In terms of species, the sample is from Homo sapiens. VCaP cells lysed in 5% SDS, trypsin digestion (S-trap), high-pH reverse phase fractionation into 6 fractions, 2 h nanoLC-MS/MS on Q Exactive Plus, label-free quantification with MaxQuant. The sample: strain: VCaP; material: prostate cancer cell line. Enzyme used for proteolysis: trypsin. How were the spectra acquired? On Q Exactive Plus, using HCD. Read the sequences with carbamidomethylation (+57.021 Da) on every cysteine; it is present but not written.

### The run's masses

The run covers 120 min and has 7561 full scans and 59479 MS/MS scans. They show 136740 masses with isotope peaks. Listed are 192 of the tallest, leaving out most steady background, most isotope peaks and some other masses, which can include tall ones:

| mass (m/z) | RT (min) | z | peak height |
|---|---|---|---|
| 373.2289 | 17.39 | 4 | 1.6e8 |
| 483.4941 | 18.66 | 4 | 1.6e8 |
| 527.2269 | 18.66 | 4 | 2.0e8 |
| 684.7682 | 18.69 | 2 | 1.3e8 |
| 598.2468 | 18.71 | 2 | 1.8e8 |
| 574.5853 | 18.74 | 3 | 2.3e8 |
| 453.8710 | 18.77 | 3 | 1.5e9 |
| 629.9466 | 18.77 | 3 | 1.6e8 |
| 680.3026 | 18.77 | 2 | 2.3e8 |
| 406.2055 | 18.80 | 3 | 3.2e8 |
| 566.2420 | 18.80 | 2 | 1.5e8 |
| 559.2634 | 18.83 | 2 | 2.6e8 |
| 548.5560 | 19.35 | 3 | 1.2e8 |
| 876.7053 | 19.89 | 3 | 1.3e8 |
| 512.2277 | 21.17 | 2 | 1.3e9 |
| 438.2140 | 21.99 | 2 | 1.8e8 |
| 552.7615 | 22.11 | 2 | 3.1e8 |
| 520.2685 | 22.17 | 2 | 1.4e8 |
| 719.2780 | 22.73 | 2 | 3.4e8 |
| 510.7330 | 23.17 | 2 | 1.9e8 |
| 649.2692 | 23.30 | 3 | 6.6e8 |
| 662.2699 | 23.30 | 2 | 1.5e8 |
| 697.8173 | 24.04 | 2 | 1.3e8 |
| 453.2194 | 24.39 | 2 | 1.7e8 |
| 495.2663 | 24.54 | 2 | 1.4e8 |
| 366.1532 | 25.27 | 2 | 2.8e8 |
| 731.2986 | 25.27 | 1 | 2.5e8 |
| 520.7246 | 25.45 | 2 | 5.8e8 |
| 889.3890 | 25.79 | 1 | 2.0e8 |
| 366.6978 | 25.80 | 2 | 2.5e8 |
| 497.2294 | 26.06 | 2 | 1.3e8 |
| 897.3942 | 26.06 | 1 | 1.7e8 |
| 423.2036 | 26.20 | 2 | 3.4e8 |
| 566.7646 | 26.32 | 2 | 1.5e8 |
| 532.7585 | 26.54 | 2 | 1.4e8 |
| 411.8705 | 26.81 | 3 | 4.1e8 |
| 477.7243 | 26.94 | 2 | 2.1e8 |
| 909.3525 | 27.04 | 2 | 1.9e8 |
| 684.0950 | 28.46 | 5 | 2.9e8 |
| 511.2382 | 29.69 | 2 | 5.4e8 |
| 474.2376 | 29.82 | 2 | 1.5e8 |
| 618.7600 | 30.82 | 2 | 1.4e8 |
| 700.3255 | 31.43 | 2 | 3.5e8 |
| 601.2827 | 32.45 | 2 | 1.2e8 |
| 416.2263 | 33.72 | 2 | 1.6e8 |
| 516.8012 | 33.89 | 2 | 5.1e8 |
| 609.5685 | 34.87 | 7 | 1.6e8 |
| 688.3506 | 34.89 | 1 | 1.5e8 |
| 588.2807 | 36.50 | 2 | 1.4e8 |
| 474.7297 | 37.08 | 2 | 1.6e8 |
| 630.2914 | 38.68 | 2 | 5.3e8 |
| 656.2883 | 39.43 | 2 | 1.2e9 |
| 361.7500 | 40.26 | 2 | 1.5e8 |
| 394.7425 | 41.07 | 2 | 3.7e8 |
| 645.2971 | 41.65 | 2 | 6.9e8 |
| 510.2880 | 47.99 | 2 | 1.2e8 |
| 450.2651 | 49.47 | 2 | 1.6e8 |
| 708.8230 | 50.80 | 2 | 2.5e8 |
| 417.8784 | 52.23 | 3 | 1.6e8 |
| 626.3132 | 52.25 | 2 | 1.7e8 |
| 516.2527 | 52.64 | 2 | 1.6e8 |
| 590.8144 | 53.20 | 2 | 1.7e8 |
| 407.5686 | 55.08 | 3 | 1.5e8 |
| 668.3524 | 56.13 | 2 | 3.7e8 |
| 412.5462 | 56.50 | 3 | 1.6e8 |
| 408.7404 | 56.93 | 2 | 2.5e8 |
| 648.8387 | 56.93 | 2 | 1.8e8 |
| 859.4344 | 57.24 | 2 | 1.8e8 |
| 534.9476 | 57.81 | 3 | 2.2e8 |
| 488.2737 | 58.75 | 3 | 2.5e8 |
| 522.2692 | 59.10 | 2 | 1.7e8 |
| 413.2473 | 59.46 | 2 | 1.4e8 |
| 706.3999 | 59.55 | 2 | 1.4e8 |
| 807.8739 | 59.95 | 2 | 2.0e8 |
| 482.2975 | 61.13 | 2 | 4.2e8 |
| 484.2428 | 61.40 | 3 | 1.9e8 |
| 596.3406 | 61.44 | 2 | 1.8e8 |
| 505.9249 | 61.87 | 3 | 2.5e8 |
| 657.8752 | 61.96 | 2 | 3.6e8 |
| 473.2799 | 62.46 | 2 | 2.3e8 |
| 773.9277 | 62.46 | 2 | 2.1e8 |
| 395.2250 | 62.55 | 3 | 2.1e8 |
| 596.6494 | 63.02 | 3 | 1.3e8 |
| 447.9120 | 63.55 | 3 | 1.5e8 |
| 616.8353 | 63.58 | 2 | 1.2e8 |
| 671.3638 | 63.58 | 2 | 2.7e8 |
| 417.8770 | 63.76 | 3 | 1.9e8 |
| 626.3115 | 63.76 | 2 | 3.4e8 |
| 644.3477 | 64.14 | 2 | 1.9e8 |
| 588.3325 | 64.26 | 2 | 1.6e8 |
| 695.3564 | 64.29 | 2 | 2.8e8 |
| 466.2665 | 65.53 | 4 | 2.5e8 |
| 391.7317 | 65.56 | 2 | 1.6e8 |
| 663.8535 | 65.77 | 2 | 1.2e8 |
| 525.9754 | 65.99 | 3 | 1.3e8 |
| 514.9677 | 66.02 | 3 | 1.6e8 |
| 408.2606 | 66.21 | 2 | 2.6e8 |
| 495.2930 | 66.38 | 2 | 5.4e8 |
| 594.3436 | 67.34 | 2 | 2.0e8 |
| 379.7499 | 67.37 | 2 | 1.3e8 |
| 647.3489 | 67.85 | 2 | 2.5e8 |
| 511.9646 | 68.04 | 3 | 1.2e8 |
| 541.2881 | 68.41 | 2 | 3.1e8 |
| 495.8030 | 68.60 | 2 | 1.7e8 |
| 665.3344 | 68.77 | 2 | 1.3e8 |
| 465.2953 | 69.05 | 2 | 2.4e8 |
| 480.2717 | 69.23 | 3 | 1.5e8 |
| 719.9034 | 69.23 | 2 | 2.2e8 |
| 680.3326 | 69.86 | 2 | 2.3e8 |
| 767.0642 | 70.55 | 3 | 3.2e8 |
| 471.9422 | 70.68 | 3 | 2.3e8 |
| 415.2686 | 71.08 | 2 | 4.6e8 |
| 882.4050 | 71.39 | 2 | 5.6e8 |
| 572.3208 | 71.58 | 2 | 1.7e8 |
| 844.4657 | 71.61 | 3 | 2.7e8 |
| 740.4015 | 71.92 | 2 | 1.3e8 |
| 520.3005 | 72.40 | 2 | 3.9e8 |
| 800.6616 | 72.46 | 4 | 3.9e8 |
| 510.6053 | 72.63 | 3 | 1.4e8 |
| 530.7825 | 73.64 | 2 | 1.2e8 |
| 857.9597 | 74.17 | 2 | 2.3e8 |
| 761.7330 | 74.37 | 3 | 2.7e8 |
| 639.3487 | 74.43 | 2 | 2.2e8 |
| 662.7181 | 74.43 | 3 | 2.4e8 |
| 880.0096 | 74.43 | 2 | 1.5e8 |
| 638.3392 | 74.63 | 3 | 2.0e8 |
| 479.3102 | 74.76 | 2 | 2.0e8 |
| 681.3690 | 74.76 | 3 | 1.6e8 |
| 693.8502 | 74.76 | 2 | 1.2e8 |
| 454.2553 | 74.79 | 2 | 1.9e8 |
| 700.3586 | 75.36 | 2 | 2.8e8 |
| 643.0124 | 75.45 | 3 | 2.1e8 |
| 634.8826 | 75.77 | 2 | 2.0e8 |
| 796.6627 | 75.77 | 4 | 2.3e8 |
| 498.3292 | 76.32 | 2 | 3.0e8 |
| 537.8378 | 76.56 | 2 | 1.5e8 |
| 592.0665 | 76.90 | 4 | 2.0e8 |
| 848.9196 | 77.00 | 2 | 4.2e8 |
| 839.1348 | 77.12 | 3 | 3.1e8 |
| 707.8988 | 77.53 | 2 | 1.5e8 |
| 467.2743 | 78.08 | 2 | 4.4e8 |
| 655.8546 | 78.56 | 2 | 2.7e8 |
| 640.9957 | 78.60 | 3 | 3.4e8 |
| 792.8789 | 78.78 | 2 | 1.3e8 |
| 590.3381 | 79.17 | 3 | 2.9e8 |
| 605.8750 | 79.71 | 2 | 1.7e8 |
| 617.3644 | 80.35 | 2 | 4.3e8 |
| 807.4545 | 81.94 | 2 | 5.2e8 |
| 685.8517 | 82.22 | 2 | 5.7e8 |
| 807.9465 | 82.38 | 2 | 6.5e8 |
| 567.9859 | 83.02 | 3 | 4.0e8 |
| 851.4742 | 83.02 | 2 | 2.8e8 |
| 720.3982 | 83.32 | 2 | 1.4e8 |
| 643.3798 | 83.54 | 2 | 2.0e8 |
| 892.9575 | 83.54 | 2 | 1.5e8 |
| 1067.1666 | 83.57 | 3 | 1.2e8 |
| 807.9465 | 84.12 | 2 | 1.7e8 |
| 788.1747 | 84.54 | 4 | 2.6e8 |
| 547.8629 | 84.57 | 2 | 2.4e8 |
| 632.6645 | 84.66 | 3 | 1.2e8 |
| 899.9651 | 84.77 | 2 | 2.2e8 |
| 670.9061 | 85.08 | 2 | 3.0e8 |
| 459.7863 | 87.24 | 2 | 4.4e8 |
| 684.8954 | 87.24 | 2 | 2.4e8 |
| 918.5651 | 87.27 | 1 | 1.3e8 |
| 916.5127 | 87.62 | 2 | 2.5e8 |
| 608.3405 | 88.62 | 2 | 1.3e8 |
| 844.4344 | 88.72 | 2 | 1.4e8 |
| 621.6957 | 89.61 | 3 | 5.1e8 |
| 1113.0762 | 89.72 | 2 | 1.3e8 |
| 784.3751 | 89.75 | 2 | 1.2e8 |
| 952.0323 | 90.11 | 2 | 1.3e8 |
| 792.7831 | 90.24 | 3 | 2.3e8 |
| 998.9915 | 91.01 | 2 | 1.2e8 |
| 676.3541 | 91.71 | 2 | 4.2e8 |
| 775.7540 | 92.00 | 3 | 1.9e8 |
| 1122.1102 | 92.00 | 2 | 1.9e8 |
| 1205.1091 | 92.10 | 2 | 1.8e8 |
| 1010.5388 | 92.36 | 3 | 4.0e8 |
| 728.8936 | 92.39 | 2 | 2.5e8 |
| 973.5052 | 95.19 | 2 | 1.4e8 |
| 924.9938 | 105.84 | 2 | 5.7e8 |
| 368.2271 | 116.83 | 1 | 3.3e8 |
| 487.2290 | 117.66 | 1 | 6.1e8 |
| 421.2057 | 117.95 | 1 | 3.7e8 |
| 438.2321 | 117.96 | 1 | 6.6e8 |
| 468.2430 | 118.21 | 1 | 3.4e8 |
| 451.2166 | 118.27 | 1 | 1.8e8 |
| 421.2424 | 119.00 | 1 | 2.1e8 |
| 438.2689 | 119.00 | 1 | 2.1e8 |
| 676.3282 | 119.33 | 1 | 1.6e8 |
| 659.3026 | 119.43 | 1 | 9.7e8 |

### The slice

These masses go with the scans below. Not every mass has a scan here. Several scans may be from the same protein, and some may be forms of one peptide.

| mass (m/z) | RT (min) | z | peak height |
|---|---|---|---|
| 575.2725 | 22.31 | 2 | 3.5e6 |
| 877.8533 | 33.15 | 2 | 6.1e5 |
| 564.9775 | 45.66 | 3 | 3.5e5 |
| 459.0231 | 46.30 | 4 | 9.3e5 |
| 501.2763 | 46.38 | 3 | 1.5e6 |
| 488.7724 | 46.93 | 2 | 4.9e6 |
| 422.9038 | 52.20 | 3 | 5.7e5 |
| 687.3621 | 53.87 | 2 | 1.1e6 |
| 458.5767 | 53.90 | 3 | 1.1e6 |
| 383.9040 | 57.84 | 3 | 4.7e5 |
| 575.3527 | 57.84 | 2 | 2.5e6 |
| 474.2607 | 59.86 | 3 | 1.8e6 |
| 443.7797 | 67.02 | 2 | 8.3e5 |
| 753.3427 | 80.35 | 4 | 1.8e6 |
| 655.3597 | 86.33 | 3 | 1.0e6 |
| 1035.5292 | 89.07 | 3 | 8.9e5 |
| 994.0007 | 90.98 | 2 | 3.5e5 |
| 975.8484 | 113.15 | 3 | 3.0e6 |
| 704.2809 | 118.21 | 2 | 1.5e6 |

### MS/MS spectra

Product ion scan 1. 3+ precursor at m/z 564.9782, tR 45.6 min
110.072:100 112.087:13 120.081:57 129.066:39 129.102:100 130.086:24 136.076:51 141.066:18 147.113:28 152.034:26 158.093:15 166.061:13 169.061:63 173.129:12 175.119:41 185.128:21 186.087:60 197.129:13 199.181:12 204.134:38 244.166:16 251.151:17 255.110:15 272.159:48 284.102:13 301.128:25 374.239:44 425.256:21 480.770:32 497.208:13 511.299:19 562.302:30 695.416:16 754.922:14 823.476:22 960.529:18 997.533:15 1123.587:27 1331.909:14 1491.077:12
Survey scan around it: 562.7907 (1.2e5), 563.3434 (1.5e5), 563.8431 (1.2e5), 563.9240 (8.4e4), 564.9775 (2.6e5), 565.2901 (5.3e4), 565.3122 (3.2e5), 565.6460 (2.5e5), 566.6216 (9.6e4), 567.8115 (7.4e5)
Assignment: GQSALIYHQAIHGIGK
Match confidence: 99%
Protein: Zinc finger protein 845 (ZNF845, Q96IR2)
What each peak is:
- imm(H), 110.072
- y(1)-H2O, 129.102
- y(1)-NH3, 130.086
- imm(Y), 136.076
- y(1), 147.113
- a(2), 158.093
- b(2)-NH3, 169.061
- internal AL, 185.128
- b(2), 186.087
- y(2), 204.134
- internal IH, 251.151
- b(3)-H2O, 255.110
- internal SAL, 272.159
- internal YH, 301.128
- y(4), 374.239
- y(9)^2+, 480.770
- y(5), 511.299
- y(10)^2+, 562.302
- y(7), 695.416
- y(8), 823.476
- y(9), 960.529
- y(10), 1123.587

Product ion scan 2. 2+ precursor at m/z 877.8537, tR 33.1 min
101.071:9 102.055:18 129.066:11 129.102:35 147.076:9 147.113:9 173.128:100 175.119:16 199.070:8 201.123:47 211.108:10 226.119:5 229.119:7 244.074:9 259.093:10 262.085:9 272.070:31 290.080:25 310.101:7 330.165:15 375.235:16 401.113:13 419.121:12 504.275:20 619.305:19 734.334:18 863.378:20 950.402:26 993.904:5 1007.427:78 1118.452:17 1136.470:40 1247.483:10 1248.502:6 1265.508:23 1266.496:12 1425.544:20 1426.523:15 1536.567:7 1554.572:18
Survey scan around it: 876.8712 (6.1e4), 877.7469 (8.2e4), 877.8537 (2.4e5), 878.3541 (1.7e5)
Assignment: TVECEEGSEDDESLR
Match confidence: 99%
Protein: Cleavage and polyadenylation specificity factor subunit 3 (CPSF3, Q9UKF6)
What each peak is:
- imm(E), 102.055
- a(2), 173.128
- y(1), 175.119
- b(2), 201.123
- internal VE-H2O, 211.108
- internal VE, 229.119
- internal EE, 259.093
- internal EC-CO, 262.085
- internal EC-H2O, 272.070
- internal EC, 290.080
- b(3), 330.165
- y(3), 375.235
- internal ECE-H2O, 401.113
- internal ECE, 419.121
- y(4), 504.275
- y(5), 619.305
- y(6), 734.334
- y(7), 863.378
- y(8), 950.402
- y(9), 1007.427
- y(10)-H2O, 1118.452
- y(10), 1136.470
- y(11), 1265.508
- y(12), 1425.544
- y(13)-H2O, 1536.567
- y(13), 1554.572

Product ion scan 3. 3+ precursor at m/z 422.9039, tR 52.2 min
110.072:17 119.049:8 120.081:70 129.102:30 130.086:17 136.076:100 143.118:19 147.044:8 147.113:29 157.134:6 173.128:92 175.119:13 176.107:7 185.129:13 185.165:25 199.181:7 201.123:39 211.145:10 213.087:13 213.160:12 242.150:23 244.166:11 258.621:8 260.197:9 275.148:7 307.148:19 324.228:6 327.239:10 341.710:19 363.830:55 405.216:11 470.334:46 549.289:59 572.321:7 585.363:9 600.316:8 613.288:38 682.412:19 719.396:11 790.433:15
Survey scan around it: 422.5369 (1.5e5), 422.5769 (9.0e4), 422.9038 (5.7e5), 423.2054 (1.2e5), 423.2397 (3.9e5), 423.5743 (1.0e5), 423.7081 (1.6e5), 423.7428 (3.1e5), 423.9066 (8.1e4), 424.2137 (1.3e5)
Assignment: SLVLAGIPHGM(+15.99)R
Match confidence: 55%
Other possibilities: anything else, probability 45%
Protein: Small G protein signaling modulator 3 (SGSM3, Q96HU1), if the peptide is right
What each peak is:
- imm(H), 110.072
- a(2), 173.128
- y(1), 175.119
- b(2), 201.123
- internal LAG, 242.150
- y(4)^2+, 258.621
- y(5)-CH4SO^2+, 275.148
- y(5)^2+, 307.148
- y(5)-CH4SO, 549.289
- y(5), 613.288
- y(7)-CH4SO, 719.396
- y(8)-CH4SO, 790.433

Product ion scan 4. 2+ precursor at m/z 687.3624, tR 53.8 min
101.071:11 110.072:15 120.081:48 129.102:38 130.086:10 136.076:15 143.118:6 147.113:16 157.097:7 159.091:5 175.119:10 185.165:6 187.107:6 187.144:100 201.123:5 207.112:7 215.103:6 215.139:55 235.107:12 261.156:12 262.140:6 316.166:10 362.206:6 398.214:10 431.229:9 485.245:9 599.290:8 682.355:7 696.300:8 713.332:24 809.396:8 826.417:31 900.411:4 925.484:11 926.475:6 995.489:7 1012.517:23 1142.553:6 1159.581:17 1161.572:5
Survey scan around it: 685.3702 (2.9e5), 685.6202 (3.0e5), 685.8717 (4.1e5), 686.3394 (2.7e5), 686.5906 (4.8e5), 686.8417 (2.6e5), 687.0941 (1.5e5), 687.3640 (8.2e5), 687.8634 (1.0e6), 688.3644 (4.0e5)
Assignment: TLFSVINNSHNK
Match confidence: 99%
Protein: Sister chromatid cohesion protein PDS5 homolog A (PDS5A, Q29RF7)
What each peak is:
- imm(H), 110.072
- imm(F), 120.081
- y(1)-H2O, 129.102
- y(1)-NH3, 130.086
- y(1), 147.113
- internal SV, 187.107
- a(2), 187.144
- internal FS-CO, 207.112
- b(2), 215.139
- internal FS, 235.107
- y(2), 261.156
- b(3), 362.206
- y(3), 398.214
- b(4)-H2O, 431.229
- y(4), 485.245
- y(5), 599.290
- y(6)-NH3, 696.300
- y(6), 713.332
- y(7)-NH3, 809.396
- y(7), 826.417
- y(8), 925.484
- y(9)-NH3, 995.489
- y(9), 1012.517
- y(10)-NH3, 1142.553
- y(10), 1159.581

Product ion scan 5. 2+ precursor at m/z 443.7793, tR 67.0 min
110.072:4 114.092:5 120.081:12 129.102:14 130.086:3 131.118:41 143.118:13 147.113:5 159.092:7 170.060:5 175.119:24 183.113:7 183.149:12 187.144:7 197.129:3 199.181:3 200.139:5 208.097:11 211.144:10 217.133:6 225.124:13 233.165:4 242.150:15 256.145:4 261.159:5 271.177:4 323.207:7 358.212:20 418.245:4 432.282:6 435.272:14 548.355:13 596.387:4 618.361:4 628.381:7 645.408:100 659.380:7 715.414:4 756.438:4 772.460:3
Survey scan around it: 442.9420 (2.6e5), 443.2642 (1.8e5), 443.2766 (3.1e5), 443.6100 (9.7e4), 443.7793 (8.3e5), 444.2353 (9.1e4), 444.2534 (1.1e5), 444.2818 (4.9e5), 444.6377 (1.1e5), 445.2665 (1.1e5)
Assignment: LQPLFLR
Match confidence: 98%
Protein: Transmembrane protein 121B (TMEM121B, Q9BXQ6)
What each peak is:
- imm(F), 120.081
- y(1), 175.119
- internal PL-CO, 183.149
- internal PL, 211.144
- b(2)-NH3, 225.124
- internal LF-CO, 233.165
- b(2), 242.150
- internal LF, 261.159
- y(2)-NH3, 271.177
- y(5)^2+, 323.207
- internal PLF, 358.212
- y(3)-NH3, 418.245
- y(3), 435.272
- y(4), 548.355
- y(5)-NH3, 628.381
- y(5), 645.408
- y(6)-NH3, 756.438

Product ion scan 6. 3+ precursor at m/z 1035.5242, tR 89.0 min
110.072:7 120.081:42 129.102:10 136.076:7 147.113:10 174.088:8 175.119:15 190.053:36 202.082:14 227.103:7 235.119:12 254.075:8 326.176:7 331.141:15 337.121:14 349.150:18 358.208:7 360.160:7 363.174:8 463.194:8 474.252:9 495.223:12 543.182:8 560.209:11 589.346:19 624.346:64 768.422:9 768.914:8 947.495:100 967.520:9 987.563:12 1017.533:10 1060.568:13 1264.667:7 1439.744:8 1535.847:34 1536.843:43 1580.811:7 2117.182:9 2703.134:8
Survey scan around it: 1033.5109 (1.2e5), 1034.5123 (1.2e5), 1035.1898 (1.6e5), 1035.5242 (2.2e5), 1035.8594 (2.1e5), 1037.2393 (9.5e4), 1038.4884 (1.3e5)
Assignment: NSFNNPAYYVLEGVPHQLLPPEPPSPAR isolated at M+1
Match confidence: 50%
Other possibilities: NSFNNPAYYVLEGVPHQ(+0.98)LLPPEPPSPAR, probability 25%; NSFNN(+0.98)PAYYVLEGVPHQLLPPEPPSPAR, probability 10%; anything else, probability 15%
Protein: Phosphatidylinositol 3,4,5-trisphosphate 5-phosphatase 2 (INPPL1, O15357)
What each peak is (best match):
- imm(H), 110.072
- imm(F), 120.081
- imm(Y), 136.076
- a(2), 174.088
- y(1), 175.119
- b(2), 202.082
- internal PE, 227.103
- internal PH, 235.119
- b(3)-H2O, 331.141
- b(3), 349.150
- b(4), 463.194
- y(9)^2+, 474.252
- internal PAYY, 495.223
- b(5)-NH3, 560.209
- internal PHQLL, 589.346
- y(6), 624.346
- y(14)^2+, 768.422
- y(9), 947.495
- y(18)^2+, 967.520
- y(10), 1060.568
- y(14), 1535.847
- y(14) isotope, 1536.843

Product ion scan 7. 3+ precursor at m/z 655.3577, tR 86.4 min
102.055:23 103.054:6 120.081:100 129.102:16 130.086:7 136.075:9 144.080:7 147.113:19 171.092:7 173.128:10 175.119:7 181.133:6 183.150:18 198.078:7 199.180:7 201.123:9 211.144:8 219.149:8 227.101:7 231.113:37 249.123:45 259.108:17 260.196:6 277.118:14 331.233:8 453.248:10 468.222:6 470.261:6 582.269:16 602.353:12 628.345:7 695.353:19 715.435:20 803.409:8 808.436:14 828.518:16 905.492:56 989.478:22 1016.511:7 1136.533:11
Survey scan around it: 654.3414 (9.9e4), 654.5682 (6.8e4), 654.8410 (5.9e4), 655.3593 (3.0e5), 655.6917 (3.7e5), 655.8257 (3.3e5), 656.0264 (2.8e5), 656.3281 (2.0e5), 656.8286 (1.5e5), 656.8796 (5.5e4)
Assignment: KSTITALLFGEDDLEALK
Match confidence: 90%
Protein: Small G protein signaling modulator 3 (SGSM3, Q96HU1)
What each peak is:
- imm(E), 102.055
- imm(F), 120.081
- y(1)-H2O, 129.102
- y(1)-NH3, 130.086
- y(1), 147.113
- y(2), 260.196
- y(3), 331.233
- b(6), 602.353
- b(7), 715.435
- y(7), 803.409
- b(8), 828.518
- y(9), 989.478
- y(10), 1136.533

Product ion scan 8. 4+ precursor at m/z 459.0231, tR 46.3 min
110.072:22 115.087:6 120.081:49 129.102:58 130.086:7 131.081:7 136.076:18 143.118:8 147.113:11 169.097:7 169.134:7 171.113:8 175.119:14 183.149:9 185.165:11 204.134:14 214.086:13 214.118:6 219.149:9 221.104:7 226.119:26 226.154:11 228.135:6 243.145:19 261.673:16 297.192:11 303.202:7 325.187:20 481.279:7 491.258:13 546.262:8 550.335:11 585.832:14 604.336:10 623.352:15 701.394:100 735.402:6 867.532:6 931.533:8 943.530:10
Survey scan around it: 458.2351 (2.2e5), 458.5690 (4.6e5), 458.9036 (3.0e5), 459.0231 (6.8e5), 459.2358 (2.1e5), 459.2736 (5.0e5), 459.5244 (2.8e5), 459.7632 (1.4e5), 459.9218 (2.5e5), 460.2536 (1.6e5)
Assignment: PKPAGVLGAVNKPLSATGR
Match confidence: 90%
Protein: Sister chromatid cohesion protein PDS5 homolog A (PDS5A, Q29RF7)
What each peak is:
- y(1), 175.119
- internal PAG, 226.119
- b(2), 226.154
- internal AGV, 228.135
- internal KPA, 297.192
- internal PAGV, 325.187
- y(5), 491.258
- b(6), 550.335
- y(12)^2+, 585.832
- y(6), 604.336
- y(7), 701.394
- y(9), 943.530

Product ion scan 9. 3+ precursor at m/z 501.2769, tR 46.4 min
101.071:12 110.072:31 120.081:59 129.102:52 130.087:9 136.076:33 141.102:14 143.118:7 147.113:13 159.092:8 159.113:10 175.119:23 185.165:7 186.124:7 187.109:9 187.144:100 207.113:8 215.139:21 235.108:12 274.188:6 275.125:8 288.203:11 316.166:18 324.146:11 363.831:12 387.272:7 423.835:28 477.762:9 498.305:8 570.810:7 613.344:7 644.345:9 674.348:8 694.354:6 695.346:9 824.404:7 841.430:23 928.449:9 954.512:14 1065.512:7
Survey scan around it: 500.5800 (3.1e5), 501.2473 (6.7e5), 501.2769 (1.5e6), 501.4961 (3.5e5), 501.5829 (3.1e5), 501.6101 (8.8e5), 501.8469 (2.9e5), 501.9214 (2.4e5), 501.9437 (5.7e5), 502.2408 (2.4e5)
Against scan 4, this peptide measures about 128.10 Da heavier. Recurring here: scan 4's b(2) and y(1). Shifted by that mass: that scan's y(4) to 613.344 (y(5) here), y(6) to 841.430 (y(7) here), y(7) to 954.512 (y(8) here).
Assignment: TLFSVINNSHNKK
Match confidence: 99%
Protein: Sister chromatid cohesion protein PDS5 homolog A (PDS5A, Q29RF7)
What each peak is:
- imm(H), 110.072
- imm(F), 120.081
- y(1)-H2O, 129.102
- y(1)-NH3, 130.087
- y(1), 147.113
- internal SV-CO, 159.113
- internal SV, 187.109
- a(2), 187.144
- internal FS-CO, 207.113
- b(2), 215.139
- internal FS, 235.108
- y(8)^2+, 477.762
- y(10)^2+, 570.810
- y(5), 613.344
- y(11)^2+, 644.345
- y(7)-NH3, 824.404
- y(7), 841.430
- y(8), 954.512

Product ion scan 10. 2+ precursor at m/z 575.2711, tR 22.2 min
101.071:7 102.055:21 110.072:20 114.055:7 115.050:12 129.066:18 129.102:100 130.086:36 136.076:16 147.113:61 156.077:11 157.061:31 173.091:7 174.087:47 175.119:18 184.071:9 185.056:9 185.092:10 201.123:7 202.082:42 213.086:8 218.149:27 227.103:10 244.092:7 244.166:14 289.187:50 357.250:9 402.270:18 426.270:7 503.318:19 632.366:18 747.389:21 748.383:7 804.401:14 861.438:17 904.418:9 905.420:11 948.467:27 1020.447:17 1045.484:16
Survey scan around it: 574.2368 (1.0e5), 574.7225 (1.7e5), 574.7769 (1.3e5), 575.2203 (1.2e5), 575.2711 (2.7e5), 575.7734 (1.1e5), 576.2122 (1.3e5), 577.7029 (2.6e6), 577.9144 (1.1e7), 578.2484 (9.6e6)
Assignment: NSSNDETIAAK
Match confidence: 99%
Protein: Small G protein signaling modulator 3 (SGSM3, Q96HU1)
What each peak is:
- imm(E), 102.055
- y(1)-H2O, 129.102
- y(1)-NH3, 130.086
- y(1), 147.113
- a(2), 174.087
- b(2)-H2O, 184.071
- b(2)-NH3, 185.056
- y(2)-NH3, 201.123
- b(2), 202.082
- y(2), 218.149
- y(3), 289.187
- y(4), 402.270
- y(5), 503.318
- y(6), 632.366
- y(7), 747.389
- y(8), 861.438
- y(9), 948.467

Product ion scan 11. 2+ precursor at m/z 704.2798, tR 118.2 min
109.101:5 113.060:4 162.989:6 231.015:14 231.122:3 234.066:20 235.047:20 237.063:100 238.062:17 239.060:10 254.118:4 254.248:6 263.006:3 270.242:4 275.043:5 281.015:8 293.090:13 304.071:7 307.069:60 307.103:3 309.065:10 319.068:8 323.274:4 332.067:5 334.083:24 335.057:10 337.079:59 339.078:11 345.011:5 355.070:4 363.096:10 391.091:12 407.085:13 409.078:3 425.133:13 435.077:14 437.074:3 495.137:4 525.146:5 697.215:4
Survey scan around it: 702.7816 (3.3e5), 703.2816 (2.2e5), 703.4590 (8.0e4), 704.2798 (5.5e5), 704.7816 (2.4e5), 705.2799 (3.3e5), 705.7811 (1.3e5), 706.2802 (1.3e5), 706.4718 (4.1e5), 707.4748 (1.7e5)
Assignment: no confident match

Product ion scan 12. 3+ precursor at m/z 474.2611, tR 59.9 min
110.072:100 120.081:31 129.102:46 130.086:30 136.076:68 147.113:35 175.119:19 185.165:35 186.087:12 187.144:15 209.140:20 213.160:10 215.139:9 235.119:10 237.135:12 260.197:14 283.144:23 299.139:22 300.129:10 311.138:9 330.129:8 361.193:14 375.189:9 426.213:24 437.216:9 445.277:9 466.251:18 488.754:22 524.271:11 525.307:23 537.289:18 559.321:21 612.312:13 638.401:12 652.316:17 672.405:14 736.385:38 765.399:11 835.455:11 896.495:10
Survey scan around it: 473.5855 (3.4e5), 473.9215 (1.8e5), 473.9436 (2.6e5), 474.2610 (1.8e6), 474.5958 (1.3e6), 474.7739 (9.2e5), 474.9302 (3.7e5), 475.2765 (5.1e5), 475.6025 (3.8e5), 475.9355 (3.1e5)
Assignment: (+27.99)-FIHVSHLNANIK
Match confidence: 80%
Other possibilities: anything else, probability 20%
Protein: NADH dehydrogenase [ubiquinone] 1 alpha subcomplex subunit 9, mitochondrial (NDUFA9, Q16795), if the peptide is right
What each peak is:
- imm(H), 110.072
- imm(F), 120.081
- y(1)-H2O, 129.102
- y(1)-NH3, 130.086
- y(1), 147.113
- internal NA, 186.087
- internal HV-CO, 209.140
- internal HV, 237.135
- y(2), 260.197
- internal NAN, 300.129
- b(6)^2+, 375.189
- b(3), 426.213
- y(4), 445.277
- b(8)^2+, 488.754
- b(9)^2+, 524.271
- y(5), 559.321
- b(5), 612.312
- y(6), 672.405
- y(8), 896.495

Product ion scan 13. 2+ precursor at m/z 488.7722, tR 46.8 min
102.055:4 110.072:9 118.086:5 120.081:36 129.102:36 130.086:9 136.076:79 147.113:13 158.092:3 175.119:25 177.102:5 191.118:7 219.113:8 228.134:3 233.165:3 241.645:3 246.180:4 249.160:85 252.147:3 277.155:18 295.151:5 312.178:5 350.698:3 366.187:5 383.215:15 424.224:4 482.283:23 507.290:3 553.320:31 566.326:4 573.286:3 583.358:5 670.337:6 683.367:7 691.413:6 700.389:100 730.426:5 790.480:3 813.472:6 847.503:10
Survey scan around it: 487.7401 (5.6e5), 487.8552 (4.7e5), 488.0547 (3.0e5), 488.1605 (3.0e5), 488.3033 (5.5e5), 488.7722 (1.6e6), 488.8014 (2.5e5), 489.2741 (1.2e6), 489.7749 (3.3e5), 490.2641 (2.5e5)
Assignment: YIFAVAHR
Match confidence: 99%
Protein: NADH dehydrogenase [ubiquinone] 1 alpha subcomplex subunit 9, mitochondrial (NDUFA9, Q16795)
What each peak is:
- imm(H), 110.072
- imm(F), 120.081
- imm(Y), 136.076
- y(1)-NH3, 158.092
- y(1), 175.119
- internal FA-CO, 191.118
- internal FA, 219.113
- y(4)^2+, 241.645
- a(2), 249.160
- b(2), 277.155
- y(2)-NH3, 295.151
- y(2), 312.178
- y(6)^2+, 350.698
- y(3)-NH3, 366.187
- y(3), 383.215
- b(3), 424.224
- y(4), 482.283
- y(5), 553.320
- y(6)-NH3, 683.367
- y(6), 700.389
- y(7), 813.472
Looks chimeric with: KGVAINFVK, 2+, precursor 488.30. Ions: y(1) 147.113, y(2) 246.180, y(4) 507.290, b(6) 583.358, y(6) 691.413, b(7) 730.426, y(7) 790.480, y(8) 847.503

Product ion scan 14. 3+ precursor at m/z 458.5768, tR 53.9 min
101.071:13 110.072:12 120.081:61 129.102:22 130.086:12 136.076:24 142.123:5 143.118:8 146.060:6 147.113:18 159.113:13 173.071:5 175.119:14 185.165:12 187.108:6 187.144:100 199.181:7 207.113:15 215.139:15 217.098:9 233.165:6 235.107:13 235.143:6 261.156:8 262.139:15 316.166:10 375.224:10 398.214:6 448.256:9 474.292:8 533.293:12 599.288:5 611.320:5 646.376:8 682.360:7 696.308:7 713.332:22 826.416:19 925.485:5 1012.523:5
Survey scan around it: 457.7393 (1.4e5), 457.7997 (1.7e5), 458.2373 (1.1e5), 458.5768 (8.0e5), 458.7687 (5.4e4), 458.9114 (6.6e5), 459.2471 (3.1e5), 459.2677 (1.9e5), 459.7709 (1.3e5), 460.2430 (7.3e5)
The same neutral mass as scan 4, in a different charge state and at about the same time. The peaks in common include scan 4's y(1), y(2), y(3), y(5), y(6), y(7), y(8) and y(9).
Assignment: TLFSVINNSHNK
Match confidence: 99%
Protein: Sister chromatid cohesion protein PDS5 homolog A (PDS5A, Q29RF7)
What each peak is:
- imm(H), 110.072
- imm(F), 120.081
- y(1)-H2O, 129.102
- y(1)-NH3, 130.086
- y(1), 147.113
- internal SV-CO, 159.113
- internal SV, 187.108
- a(2), 187.144
- internal FS-CO, 207.113
- b(2), 215.139
- internal FS-H2O, 217.098
- internal FS, 235.107
- y(2), 261.156
- y(3), 398.214
- y(5), 599.288
- y(6)-NH3, 696.308
- y(6), 713.332
- y(7), 826.416
- y(8), 925.485
- y(9), 1012.523

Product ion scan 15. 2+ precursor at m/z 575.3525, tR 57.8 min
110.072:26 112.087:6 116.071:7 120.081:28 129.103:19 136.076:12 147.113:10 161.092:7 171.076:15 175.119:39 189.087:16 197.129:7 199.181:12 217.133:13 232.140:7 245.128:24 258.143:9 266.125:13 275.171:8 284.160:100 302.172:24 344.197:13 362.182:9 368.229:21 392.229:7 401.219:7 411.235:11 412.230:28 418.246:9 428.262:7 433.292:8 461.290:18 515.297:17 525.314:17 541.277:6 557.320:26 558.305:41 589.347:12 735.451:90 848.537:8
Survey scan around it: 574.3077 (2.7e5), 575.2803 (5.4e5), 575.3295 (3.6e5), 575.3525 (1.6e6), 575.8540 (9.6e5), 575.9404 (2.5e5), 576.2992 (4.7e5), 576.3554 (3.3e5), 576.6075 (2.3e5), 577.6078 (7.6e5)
Assignment: STLIPILHQK
Match confidence: 99%
Protein: Sister chromatid cohesion protein PDS5 homolog A (PDS5A, Q29RF7)
What each peak is:
- imm(H), 110.072
- y(1)-H2O, 129.103
- y(1), 147.113
- a(2), 161.092
- b(2)-H2O, 171.076
- b(2), 189.087
- y(2)-NH3, 258.143
- internal HQ, 266.125
- y(2), 275.171
- b(3)-H2O, 284.160
- b(3), 302.172
- y(6)^2+, 368.229
- y(3), 412.230
- internal PILH, 461.290
- y(4), 525.314
- internal PILHQ, 589.347
- y(6), 735.451
- y(7), 848.537

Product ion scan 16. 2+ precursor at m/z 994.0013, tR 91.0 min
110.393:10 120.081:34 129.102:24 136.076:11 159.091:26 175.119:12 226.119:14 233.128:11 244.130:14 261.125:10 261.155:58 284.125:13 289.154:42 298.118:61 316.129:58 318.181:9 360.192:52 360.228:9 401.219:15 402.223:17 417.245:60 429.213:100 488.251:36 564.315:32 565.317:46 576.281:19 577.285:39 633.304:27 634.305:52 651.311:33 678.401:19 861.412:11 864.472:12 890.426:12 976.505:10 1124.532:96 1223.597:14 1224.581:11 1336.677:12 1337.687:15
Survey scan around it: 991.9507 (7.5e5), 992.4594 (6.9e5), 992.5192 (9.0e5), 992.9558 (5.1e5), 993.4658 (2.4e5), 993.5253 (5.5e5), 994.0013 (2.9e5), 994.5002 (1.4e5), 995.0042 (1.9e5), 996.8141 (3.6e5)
Assignment: (+27.99)-IFAQYLVPHNLETEER
Match confidence: 80%
Other possibilities: anything else, probability 20%
Protein: Sister chromatid cohesion protein PDS5 homolog A (PDS5A, Q29RF7), if the peptide is right
What each peak is:
- imm(F), 120.081
- imm(Y), 136.076
- y(1), 175.119
- a(2), 261.155
- b(2), 289.154
- b(3), 360.192
- b(4), 488.251
- b(5)-H2O, 633.304
- b(5), 651.311
- y(7), 890.426
- y(9), 1124.532
- y(10), 1223.597
- y(11), 1336.677
- y(11) isotope, 1337.687

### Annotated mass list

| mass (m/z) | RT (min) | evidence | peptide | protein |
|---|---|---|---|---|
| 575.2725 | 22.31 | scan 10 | NSSNDETIAAK | SGSM3 |
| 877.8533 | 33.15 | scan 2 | TVECEEGSEDDESLR | CPSF3 |
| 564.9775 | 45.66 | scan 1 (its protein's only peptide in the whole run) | GQSALIYHQAIHGIGK | ZNF845 (rests on one peptide) |
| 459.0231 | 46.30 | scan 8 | PKPAGVLGAVNKPLSATGR | PDS5A |
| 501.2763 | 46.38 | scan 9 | TLFSVINNSHNKK | PDS5A |
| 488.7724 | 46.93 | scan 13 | YIFAVAHR | NDUFA9 |
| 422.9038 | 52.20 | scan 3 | SLVLAGIPHGM(+15.99)R (uncertain) | SGSM3, if the peptide is right |
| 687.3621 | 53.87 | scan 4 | TLFSVINNSHNK | PDS5A |
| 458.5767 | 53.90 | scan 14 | TLFSVINNSHNK | PDS5A |
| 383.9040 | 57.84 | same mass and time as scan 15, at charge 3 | STLIPILHQK | PDS5A |
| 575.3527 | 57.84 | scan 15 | STLIPILHQK | PDS5A |
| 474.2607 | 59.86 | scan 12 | (+27.99)-FIHVSHLNANIK (uncertain) | NDUFA9, if the peptide is right |
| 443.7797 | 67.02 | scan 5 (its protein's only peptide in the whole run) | LQPLFLR | TMEM121B (rests on one peptide) |
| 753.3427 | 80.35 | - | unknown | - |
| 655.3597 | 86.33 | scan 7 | KSTITALLFGEDDLEALK | SGSM3 |
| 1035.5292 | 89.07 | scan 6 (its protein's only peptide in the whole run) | NSFNNPAYYVLEGVPHQLLPPEPPSPAR isolated at M+1 (modification uncertain) | INPPL1 (rests on one peptide) |
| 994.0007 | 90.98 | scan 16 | (+27.99)-IFAQYLVPHNLETEER (uncertain) | PDS5A, if the peptide is right |
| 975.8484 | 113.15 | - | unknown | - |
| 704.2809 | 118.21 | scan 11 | unknown | - |

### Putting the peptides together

- Scans 4, 8, 9, 14 and 15: 4 peptides of Sister chromatid cohesion protein PDS5 homolog A (PDS5A, Q29RF7). These scans cover residues 170-182, 718-727 and 1135-1153 of its 1337 residues. Scan 16 may belong here too.
- Scans 7 and 10: 2 peptides of Small G protein signaling modulator 3 (SGSM3, Q96HU1). These scans cover residues 147-157 and 405-422 of its 749 residues. Scan 3 may belong here too.